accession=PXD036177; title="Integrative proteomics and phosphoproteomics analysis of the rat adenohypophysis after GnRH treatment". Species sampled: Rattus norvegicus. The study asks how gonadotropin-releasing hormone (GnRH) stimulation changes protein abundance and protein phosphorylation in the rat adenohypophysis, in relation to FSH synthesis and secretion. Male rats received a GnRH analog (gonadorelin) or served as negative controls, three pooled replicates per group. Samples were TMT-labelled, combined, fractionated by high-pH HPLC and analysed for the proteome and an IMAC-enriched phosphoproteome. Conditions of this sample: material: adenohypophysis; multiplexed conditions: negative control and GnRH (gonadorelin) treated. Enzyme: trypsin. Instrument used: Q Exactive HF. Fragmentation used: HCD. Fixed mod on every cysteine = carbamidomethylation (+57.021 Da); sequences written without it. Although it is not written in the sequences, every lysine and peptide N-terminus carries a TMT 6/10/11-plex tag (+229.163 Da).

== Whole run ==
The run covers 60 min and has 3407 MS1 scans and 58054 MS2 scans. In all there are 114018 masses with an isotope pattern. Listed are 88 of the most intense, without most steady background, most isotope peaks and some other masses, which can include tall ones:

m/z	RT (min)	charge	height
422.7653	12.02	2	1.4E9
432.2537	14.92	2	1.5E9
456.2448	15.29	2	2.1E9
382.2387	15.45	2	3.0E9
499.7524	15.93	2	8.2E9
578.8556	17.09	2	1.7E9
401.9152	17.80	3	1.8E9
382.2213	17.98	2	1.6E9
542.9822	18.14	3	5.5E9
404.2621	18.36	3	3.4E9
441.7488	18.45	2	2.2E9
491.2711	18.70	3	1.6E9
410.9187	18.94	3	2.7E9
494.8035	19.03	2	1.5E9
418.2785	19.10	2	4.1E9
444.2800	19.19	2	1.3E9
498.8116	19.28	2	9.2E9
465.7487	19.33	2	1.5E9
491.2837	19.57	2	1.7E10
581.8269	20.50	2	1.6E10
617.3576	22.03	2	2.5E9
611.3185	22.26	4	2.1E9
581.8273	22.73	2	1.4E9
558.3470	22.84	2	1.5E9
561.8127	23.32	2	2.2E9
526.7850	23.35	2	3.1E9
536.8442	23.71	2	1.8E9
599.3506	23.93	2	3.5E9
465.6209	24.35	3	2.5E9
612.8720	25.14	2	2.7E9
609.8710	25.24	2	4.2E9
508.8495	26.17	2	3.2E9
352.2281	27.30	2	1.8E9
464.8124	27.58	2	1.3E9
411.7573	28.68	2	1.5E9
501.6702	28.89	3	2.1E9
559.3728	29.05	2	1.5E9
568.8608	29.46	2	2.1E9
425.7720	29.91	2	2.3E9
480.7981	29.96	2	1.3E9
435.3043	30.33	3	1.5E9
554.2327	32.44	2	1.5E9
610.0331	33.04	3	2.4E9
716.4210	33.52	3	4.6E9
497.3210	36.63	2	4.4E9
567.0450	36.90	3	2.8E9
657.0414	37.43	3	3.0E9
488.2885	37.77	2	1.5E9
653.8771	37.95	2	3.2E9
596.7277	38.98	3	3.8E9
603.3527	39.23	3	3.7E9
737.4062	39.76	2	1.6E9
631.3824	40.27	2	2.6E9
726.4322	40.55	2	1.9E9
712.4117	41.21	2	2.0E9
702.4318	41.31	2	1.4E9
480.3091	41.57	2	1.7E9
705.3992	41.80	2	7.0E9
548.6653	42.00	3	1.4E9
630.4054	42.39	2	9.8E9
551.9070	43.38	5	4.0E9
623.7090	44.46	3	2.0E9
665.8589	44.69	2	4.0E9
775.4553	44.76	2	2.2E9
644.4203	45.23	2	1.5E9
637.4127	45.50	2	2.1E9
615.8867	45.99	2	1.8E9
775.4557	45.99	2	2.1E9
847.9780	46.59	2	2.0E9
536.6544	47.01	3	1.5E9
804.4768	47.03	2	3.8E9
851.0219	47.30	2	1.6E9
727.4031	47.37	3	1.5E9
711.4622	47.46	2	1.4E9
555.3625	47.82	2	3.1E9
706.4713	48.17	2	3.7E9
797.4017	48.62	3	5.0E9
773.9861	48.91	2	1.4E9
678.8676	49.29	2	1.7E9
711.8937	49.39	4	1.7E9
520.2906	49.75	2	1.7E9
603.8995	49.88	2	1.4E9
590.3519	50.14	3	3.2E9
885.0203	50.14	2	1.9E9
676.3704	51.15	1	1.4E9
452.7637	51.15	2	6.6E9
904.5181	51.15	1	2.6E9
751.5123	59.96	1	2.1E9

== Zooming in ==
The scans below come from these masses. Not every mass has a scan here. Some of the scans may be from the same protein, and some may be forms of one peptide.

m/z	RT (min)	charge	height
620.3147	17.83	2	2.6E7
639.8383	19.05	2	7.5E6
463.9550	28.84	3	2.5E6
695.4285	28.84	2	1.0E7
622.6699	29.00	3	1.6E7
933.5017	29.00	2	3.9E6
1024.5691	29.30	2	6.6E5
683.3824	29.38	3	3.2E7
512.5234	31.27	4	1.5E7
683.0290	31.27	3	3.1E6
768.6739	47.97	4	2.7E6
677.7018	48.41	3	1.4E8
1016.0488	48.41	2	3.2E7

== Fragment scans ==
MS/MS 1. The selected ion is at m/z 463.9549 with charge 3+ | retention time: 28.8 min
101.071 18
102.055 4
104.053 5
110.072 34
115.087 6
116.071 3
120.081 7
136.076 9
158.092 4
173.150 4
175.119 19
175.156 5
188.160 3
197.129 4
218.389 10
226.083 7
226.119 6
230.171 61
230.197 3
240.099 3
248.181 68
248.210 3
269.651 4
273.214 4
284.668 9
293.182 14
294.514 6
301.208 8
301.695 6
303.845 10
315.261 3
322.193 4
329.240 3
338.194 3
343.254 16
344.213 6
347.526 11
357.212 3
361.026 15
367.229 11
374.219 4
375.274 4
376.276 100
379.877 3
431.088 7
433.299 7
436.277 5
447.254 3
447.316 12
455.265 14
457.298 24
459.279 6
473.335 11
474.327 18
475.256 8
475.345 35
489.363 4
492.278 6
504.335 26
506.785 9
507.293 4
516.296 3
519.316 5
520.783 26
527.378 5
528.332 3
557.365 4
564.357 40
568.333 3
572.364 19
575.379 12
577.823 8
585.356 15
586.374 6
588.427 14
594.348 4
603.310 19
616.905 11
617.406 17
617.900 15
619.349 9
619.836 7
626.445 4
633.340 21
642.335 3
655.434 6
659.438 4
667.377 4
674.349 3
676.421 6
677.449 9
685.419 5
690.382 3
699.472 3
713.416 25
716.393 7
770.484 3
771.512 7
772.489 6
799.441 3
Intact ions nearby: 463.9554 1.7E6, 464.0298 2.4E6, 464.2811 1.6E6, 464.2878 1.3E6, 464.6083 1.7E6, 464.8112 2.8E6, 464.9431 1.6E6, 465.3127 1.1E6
Fragment assignments:
mz,ion
376.28,y1 +K
564.36,y3 +TS
343.25,b1 +L
457.30,b2 +N
585.36,b3 +Q
713.42,b4 +Q
568.33,b3-NH3
315.26,a1
557.37,a3
685.42,a4
101.07,Q immonium
230.17,whole tag
Candidate: LNQQLTSK
Certainty: secure
Source protein: Golgin B1 (Golgb1, G3V6A8)

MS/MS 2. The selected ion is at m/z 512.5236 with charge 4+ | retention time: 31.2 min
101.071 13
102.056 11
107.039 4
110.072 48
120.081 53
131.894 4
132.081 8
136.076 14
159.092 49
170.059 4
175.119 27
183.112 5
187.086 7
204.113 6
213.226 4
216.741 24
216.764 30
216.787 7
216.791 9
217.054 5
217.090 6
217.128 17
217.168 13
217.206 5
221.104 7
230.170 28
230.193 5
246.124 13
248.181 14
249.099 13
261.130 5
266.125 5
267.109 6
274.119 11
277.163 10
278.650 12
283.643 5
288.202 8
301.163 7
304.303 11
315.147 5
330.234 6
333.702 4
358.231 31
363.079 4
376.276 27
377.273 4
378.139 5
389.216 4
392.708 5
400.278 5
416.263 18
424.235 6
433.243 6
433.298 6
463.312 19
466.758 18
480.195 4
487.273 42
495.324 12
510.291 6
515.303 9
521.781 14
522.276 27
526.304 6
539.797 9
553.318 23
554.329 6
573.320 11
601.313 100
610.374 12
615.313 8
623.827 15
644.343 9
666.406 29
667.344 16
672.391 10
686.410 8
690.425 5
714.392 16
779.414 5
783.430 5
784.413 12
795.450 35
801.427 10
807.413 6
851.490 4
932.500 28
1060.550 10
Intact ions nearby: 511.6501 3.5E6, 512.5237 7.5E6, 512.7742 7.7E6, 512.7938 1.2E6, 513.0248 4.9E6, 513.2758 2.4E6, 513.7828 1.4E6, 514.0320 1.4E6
Fragment assignments:
mz,ion
175.12,y1 +R
288.20,y2 +L
416.26,y3 +Q
553.32,y4 +H
277.16,y4²⁺
666.41,y5 +L
333.70,y5²⁺
795.45,y6 +E
932.50,y7 +H
466.76,y7²⁺
1060.55,y8 +Q
623.83,y9²⁺ +W
667.34,y10²⁺ +S
358.23,b1 +Q
487.27,b2 +E
601.31,b3 +N
714.39,b4 +L
801.43,b5 +S
389.22,y6-H2O²⁺
521.78,y8-H2O²⁺
522.28,y8-NH3²⁺
615.31,y9-NH3²⁺
783.43,b5-H2O
784.41,b5-NH3
807.41,b11-H2O²⁺
330.23,a1
573.32,a3
246.12,int SW-CO
249.10,int HE-H2O
266.13,int QH
267.11,int HE
274.12,int SW
315.15,int WQ
101.07,Q immonium
102.06,E immonium
110.07,H immonium
159.09,W immonium
230.17,whole tag
Candidate: QENLSWQHELHQLR
Certainty: secure
Source protein: Golgin B1 (Golgb1, G3V6A8)

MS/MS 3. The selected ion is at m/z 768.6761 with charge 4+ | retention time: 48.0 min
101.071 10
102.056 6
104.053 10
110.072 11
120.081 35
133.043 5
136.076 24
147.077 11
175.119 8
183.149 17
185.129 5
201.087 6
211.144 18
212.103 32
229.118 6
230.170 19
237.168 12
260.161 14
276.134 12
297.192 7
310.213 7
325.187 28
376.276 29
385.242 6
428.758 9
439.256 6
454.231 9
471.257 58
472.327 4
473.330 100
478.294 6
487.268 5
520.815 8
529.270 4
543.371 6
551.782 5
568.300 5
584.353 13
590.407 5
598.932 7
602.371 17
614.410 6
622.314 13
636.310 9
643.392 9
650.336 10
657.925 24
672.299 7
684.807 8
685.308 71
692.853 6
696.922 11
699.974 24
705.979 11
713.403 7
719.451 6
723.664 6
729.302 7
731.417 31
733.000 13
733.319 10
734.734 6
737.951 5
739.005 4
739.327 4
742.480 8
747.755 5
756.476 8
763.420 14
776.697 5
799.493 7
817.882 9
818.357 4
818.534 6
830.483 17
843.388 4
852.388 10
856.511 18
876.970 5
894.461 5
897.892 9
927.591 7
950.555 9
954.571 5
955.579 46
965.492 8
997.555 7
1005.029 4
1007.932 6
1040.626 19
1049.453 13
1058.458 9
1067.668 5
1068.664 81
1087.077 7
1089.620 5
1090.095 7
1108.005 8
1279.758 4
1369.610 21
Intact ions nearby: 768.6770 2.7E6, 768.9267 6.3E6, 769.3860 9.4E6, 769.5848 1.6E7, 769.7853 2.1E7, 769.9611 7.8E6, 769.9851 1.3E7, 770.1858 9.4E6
Fragment assignments:
mz,ion
175.12,y1 +R
643.39,y5
756.48,y6 +L
950.56,y8 +GH
997.56,y15²⁺
1089.62,y17²⁺ +AI
487.27,b2 +EQ
650.34,b3 +Y
763.42,b4 +L
894.46,b5 +M
965.49,b6 +A
876.97,b11²⁺
1005.03,b13²⁺ +QQ
101.07,Q immonium
102.06,E immonium
104.05,M immonium
110.07,H immonium
136.08,Y immonium
230.17,whole tag
Candidate: EQYLMAISDKDQQLGHLQNLLR
Certainty: probable
Source protein: Golgin B1 (Golgb1, G3V6A8)

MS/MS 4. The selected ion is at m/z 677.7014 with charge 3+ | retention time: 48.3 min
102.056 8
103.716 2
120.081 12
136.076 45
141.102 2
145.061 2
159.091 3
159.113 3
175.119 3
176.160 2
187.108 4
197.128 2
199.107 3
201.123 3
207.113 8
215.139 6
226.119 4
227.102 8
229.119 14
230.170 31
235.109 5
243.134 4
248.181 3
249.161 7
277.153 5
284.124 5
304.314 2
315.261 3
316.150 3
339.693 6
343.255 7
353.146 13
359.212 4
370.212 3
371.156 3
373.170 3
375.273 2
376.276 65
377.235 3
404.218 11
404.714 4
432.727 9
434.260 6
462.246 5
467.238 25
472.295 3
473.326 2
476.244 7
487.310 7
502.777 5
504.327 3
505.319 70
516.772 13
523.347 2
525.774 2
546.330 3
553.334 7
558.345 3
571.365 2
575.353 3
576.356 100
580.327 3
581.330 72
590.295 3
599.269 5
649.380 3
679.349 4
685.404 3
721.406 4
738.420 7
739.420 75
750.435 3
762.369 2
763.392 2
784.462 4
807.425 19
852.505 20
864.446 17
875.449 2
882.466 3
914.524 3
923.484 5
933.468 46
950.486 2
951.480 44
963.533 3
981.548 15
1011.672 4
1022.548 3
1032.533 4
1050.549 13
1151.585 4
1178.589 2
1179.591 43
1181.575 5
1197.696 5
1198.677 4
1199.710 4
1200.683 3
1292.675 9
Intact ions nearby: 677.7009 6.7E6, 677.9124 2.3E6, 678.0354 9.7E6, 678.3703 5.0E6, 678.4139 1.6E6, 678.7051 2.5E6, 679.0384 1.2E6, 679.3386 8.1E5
Fragment assignments:
mz,ion
376.28,y1 +K
505.32,y2 +E
576.36,y3 +A
739.42,y4 +Y
370.21,y4²⁺
852.51,y5 +L
981.55,y6 +E
377.24,b1 +F
434.26,b2 +G
581.33,b3 +F
807.43,b5 +PE
864.45,b6 +G
951.48,b7 +S
1050.55,b8 +V
1179.59,b9 +E
1292.68,b10 +L
487.31,y2-H2O
558.35,y3-H2O
721.41,y4-H2O
963.53,y6-H2O
933.47,b7-H2O
1032.53,b8-H2O
553.33,a3
923.48,a7
1022.55,a8
145.06,int GS
159.11,int SV-CO
187.11,int SV
199.11,int PE-CO
201.12,int VE-CO
207.11,int YA-CO
215.14,int EL-CO
227.10,int PE
229.12,int VE
235.11,int YA
243.13,int EL
249.16,int LY-CO
277.15,int LY
284.12,int PEG
316.15,int SVE
371.16,int PEGS
373.17,int EGSV
599.27,int PEGSVE
102.06,E immonium
120.08,F immonium
136.08,Y immonium
230.17,whole tag
Candidate: FGFPEGSVELYAEK
Certainty: secure
Source protein: Small ribosomal subunit protein uS3 (Rps3, P62909)

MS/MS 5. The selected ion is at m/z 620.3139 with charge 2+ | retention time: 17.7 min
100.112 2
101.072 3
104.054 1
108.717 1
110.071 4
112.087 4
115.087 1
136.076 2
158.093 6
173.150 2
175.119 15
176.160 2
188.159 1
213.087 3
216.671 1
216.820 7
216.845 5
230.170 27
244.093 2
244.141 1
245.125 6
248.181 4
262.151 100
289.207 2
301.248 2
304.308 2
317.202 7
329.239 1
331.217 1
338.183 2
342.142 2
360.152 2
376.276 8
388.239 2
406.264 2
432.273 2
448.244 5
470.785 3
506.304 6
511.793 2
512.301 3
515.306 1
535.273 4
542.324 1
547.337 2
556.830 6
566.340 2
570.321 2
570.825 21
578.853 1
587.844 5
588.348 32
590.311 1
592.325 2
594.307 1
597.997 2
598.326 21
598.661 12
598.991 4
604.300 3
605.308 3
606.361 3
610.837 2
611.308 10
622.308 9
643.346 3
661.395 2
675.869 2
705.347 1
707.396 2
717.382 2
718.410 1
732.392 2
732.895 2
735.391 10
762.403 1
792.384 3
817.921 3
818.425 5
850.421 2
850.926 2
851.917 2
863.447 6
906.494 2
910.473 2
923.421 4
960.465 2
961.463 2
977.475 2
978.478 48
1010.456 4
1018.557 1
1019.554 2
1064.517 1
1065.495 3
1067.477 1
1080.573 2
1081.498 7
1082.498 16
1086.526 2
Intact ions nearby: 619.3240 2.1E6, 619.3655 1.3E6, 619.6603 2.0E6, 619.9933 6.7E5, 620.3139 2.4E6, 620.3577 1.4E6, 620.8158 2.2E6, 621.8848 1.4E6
Fragment assignments:
mz,ion
175.12,y1 +R
262.15,y2 +S
705.35,y6
792.38,y7 +S
923.42,y8 +M
317.20,b1 +S
448.24,b2 +M
535.27,b3 +S
622.31,b4 +S
735.39,b5 +L
863.45,b6 +Q
978.48,b7 +D
158.09,y1-NH3
244.14,y2-H2O
245.13,y2-NH3
360.15,y3-NH3
604.30,b4-H2O
717.38,b5-H2O
960.47,b7-H2O
289.21,a1
707.40,a5
611.31,p-H2O²⁺
244.09,int QD
101.07,Q immonium
104.05,M immonium
112.09,R-NH3 immonium
230.17,whole tag
961.46,b7-H2O isotope
Candidate: SMSSLQDSR
Certainty: secure
Source protein: Golgin B1 (Golgb1, G3V6A8)

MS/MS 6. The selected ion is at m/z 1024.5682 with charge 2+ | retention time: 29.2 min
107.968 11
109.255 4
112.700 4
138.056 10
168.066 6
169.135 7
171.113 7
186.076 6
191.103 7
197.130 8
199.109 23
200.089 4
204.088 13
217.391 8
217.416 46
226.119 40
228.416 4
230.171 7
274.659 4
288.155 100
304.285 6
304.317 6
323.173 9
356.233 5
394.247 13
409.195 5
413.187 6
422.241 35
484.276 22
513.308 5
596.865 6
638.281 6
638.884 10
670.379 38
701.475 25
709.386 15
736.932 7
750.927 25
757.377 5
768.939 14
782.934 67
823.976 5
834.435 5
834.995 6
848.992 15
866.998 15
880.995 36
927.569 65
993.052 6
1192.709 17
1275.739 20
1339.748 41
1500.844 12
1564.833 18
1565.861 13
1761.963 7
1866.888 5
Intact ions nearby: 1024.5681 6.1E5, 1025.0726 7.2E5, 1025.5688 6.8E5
Fragment assignments:
mz,ion
191.10,y2 +TA
288.16,y3 +P
484.28,y5 +PV
709.39,y7 +PQ
1761.96,y15
701.48,b3 +GGK
927.57,b5 +PE
1192.71,b8 +PPA
596.87,b8²⁺
1339.75,b9 +M(ox)
670.38,b9²⁺
782.93,b11²⁺ +PQ
881.00,b13²⁺ +PV
169.14,int PV-CO
171.11,int PT-CO
197.13,int PV
199.11,int PT
226.12,int PQ
323.17,int PQP
413.19,int PPAM(ox)
422.24,int PQPV
230.17,whole tag
Candidate: GGKPEPPAM(ox)PQPVPTA
Certainty: secure
Source protein: Small ribosomal subunit protein uS3 (Rps3, P62909)

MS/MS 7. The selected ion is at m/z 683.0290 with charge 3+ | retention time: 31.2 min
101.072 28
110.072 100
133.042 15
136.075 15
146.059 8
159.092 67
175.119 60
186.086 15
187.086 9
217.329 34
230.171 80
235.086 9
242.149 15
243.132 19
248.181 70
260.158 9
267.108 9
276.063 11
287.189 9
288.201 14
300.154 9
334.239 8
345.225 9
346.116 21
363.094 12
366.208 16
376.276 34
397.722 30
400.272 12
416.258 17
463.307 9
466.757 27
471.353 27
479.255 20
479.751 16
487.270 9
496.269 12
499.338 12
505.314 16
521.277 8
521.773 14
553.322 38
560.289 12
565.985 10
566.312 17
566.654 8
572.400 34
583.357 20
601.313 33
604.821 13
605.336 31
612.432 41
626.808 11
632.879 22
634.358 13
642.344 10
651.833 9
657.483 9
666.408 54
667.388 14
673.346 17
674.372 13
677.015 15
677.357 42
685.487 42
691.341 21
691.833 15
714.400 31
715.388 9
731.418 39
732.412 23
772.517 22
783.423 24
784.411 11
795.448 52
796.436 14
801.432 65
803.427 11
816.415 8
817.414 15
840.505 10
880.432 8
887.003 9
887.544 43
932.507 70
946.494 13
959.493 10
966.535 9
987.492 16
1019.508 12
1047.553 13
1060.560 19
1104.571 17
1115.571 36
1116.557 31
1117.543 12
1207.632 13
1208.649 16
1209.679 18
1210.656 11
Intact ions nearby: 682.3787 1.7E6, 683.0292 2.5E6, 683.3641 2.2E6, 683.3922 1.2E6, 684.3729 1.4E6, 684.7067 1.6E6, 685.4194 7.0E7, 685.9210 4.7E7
Same neutral mass as scan 2, in a different charge state and at about the same time. The peaks in common include scan 2's y2, y3, y4, y5, y6, y7, y7²⁺ and y8.
Fragment assignments:
mz,ion
175.12,y1 +R
288.20,y2 +L
416.26,y3 +Q
553.32,y4 +H
666.41,y5 +L
795.45,y6 +E
932.51,y7 +H
466.76,y7²⁺
1060.56,y8 +Q
487.27,b2 +QE
601.31,b3 +N
714.40,b4 +L
801.43,b5 +S
987.49,b6 +W
1115.57,b7 +Q
626.81,b8²⁺ +H
691.34,b9²⁺ +E
816.42,b11²⁺ +LH
880.43,b12²⁺ +Q
521.77,y8-H2O²⁺
783.42,b5-H2O
784.41,b5-NH3
677.02,p-H2O³⁺
677.36,p-NH3³⁺
101.07,Q immonium
110.07,H immonium
159.09,W immonium
230.17,whole tag
Candidate: QENLSWQHELHQLR
Certainty: secure
Source protein: Golgin B1 (Golgb1, G3V6A8)

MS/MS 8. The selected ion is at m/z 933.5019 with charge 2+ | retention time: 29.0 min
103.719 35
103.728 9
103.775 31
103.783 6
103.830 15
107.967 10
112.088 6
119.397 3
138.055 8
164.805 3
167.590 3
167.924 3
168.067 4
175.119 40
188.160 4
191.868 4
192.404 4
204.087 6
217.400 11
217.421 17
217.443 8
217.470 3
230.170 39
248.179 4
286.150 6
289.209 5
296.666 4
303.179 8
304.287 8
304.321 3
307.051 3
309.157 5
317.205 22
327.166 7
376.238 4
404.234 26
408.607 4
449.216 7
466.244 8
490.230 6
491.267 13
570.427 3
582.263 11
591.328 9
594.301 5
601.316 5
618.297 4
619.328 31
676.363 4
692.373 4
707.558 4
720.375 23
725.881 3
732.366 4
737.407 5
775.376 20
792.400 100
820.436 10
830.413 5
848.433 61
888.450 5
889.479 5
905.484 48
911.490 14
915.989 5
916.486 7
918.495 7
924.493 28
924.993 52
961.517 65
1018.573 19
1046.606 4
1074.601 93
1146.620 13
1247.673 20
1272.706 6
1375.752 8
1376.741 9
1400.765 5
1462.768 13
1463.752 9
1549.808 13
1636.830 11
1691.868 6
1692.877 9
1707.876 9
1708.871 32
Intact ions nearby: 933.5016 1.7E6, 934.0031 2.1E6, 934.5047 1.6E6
Fragment assignments:
mz,ion
175.12,y1 +R
303.18,y2 +Q
466.24,y3 +Y
594.30,y4 +Q
792.40,y6 +PT
905.48,y7 +L
1018.57,y8 +I
1146.62,y9 +Q
1247.67,y10 +T
1375.75,y11 +Q
1462.77,y12 +S
1549.81,y13 +S
317.21,b1 +S
404.23,b2 +S
491.27,b3 +S
619.33,b4 +Q
720.38,b5 +T
848.43,b6 +Q
961.52,b7 +I
1074.60,b8 +L
1272.71,b10 +PT
1400.77,b11 +Q
1691.87,b13 +YQ
286.15,y2-NH3
449.22,y3-NH3
775.38,y6-NH3
888.45,y7-NH3
601.32,b4-H2O
830.41,b6-H2O
289.21,a1
376.24,a2
591.33,a4
820.44,a6
1046.61,a8
924.49,p-H2O²⁺
924.99,p-NH3²⁺
309.16,int PTQ-H2O
327.17,int PTQ
490.23,int PTQY
112.09,R-NH3 immonium
230.17,whole tag
1692.88,b13 isotope
Candidate: SSSQTQILPTQYQR
Certainty: secure
Source protein: Golgin B1 (Golgb1, G3V6A8)

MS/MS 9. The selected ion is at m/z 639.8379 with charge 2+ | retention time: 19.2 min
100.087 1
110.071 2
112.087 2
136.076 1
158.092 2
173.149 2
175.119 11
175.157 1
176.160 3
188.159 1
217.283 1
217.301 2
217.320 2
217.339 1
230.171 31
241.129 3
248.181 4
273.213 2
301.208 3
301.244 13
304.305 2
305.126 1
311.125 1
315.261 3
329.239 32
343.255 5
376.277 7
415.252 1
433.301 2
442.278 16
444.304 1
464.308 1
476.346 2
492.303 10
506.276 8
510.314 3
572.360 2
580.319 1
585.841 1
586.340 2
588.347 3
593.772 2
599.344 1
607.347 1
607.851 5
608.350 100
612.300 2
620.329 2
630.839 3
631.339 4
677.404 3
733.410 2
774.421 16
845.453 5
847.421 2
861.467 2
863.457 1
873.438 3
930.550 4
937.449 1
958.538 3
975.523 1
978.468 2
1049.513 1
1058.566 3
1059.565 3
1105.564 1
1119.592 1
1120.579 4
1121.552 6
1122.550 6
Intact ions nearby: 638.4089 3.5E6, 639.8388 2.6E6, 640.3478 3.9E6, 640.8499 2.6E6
Fragment assignments:
mz,ion
175.12,y1 +R
847.42,y7
978.47,y8 +M
301.21,b1 +A
620.33,b4 +MTS
733.41,b5 +L
861.47,b6 +Q
975.52,b7 +N
158.09,y1-NH3
273.21,a1
630.84,p-H2O²⁺
112.09,R-NH3 immonium
230.17,whole tag
Candidate: AMTSLQNER
Certainty: probable
Source protein: Golgin B1 (Golgb1, G3V6A8)

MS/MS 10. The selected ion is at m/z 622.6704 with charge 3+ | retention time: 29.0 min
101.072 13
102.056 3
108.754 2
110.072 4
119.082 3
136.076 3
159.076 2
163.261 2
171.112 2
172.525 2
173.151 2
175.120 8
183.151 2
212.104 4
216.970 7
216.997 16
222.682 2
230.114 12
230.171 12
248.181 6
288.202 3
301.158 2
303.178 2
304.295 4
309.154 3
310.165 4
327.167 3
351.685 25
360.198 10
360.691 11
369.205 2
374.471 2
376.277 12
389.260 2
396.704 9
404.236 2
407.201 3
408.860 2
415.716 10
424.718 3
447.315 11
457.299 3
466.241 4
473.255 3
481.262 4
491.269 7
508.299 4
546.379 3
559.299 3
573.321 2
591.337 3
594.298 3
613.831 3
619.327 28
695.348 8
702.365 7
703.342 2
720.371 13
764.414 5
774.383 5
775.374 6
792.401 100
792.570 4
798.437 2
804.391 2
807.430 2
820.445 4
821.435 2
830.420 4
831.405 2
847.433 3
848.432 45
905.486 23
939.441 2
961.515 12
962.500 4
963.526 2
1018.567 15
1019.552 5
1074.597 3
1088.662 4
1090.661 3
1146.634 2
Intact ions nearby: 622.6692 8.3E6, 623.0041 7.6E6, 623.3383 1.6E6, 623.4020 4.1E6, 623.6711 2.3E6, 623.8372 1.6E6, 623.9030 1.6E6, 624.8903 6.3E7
Same neutral mass as scan 8, in a different charge state and at about the same time. Shared peaks include scan 8's y1, y2, y3, y4, y6, y7, y8 and y9.
Fragment assignments:
mz,ion
175.12,y1 +R
303.18,y2 +Q
466.24,y3 +Y
594.30,y4 +Q
695.35,y5 +T
792.40,y6 +P
396.70,y6²⁺
905.49,y7 +L
1018.57,y8 +I
1146.63,y9 +Q
404.24,b2 +SS
491.27,b3 +S
619.33,b4 +Q
720.37,b5 +T
848.43,b6 +Q
961.52,b7 +I
1074.60,b8 +L
774.38,y6-H2O
775.37,y6-NH3
473.26,b3-H2O
702.37,b5-H2O
703.34,b5-NH3
830.42,b6-H2O
831.41,b6-NH3
212.10,int QT-H2O
230.11,int QT
309.15,int PTQ-H2O
327.17,int PTQ
101.07,Q immonium
136.08,Y immonium
230.17,whole tag
Candidate: SSSQTQILPTQYQR
Certainty: secure
Source protein: Golgin B1 (Golgb1, G3V6A8)

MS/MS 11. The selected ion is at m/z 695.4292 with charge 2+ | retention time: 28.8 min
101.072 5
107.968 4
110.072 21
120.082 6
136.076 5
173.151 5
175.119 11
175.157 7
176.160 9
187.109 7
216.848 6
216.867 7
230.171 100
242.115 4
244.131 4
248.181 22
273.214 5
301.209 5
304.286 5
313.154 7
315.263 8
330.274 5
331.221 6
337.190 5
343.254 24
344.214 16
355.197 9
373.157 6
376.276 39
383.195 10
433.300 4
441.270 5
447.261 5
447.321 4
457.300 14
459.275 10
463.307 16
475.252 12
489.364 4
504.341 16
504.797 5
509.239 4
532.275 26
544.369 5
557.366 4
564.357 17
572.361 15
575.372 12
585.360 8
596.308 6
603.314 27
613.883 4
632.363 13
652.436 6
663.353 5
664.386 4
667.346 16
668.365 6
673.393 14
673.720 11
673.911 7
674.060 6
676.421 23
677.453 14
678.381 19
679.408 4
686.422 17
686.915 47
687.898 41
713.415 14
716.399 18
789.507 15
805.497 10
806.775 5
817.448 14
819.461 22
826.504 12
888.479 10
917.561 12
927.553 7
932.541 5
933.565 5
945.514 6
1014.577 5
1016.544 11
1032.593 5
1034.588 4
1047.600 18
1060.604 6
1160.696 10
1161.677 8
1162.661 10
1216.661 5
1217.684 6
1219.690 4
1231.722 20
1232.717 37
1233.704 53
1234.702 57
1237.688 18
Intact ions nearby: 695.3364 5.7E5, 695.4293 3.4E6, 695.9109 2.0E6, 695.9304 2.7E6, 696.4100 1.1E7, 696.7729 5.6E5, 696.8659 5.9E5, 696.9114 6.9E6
The same neutral mass as scan 1, in a different charge state and at about the same time. Shared peaks include scan 1's b1, b2, b3, b4, y1 and y3.
Fragment assignments:
mz,ion
376.28,y1 +K
463.31,y2 +S
564.36,y3 +T
805.50,y5 +QL
933.57,y6 +Q
1047.60,y7 +N
343.25,b1 +L
457.30,b2 +N
585.36,b3 +Q
713.42,b4 +Q
826.50,b5 +L
927.55,b6 +T
1014.58,b7 +S
315.26,a1
557.37,a3
686.42,p-H2O²⁺
686.92,p-NH3²⁺
101.07,Q immonium
230.17,whole tag
Candidate: LNQQLTSK
Certainty: secure
Source protein: Golgin B1 (Golgb1, G3V6A8)
Likely co-fragmented peptide: NMQLTAGAK [z=2] - b2 475.25, y4 575.37, b3 603.31, y5 676.42, b4 716.40, y6 789.51, b5 817.45, b6 888.48, y7 917.56, b8 1016.54

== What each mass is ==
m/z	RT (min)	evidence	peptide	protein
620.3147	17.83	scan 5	SMSSLQDSR	Golgb1
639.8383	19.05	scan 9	AMTSLQNER	Golgb1
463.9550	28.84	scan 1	LNQQLTSK	Golgb1
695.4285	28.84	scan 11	LNQQLTSK	Golgb1
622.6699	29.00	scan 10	SSSQTQILPTQYQR	Golgb1
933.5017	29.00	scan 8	SSSQTQILPTQYQR	Golgb1
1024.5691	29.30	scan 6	GGKPEPPAM(ox)PQPVPTA	Rps3
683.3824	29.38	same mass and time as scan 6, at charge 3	GGKPEPPAM(ox)PQPVPTA	Rps3
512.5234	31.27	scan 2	QENLSWQHELHQLR	Golgb1
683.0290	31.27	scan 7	QENLSWQHELHQLR	Golgb1
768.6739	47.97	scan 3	EQYLMAISDKDQQLGHLQNLLR	Golgb1
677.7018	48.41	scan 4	FGFPEGSVELYAEK	Rps3
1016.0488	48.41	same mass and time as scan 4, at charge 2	FGFPEGSVELYAEK	Rps3

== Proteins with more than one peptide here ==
- Scans 1, 2, 3, 5, 7, 8, 9, 10 and 11: 6 peptides of Golgin B1 (Golgb1, G3V6A8). These scans cover residues 2709-2717, 2774-2781, 2805-2813, 2909-2922, 2937-2958 and 2962-2975 of its 3228 residues.
- Scans 4 and 6: 2 peptides of Small ribosomal subunit protein uS3 (Rps3, P62909). These scans cover residues 77-90 and 228-243 of its 243 residues.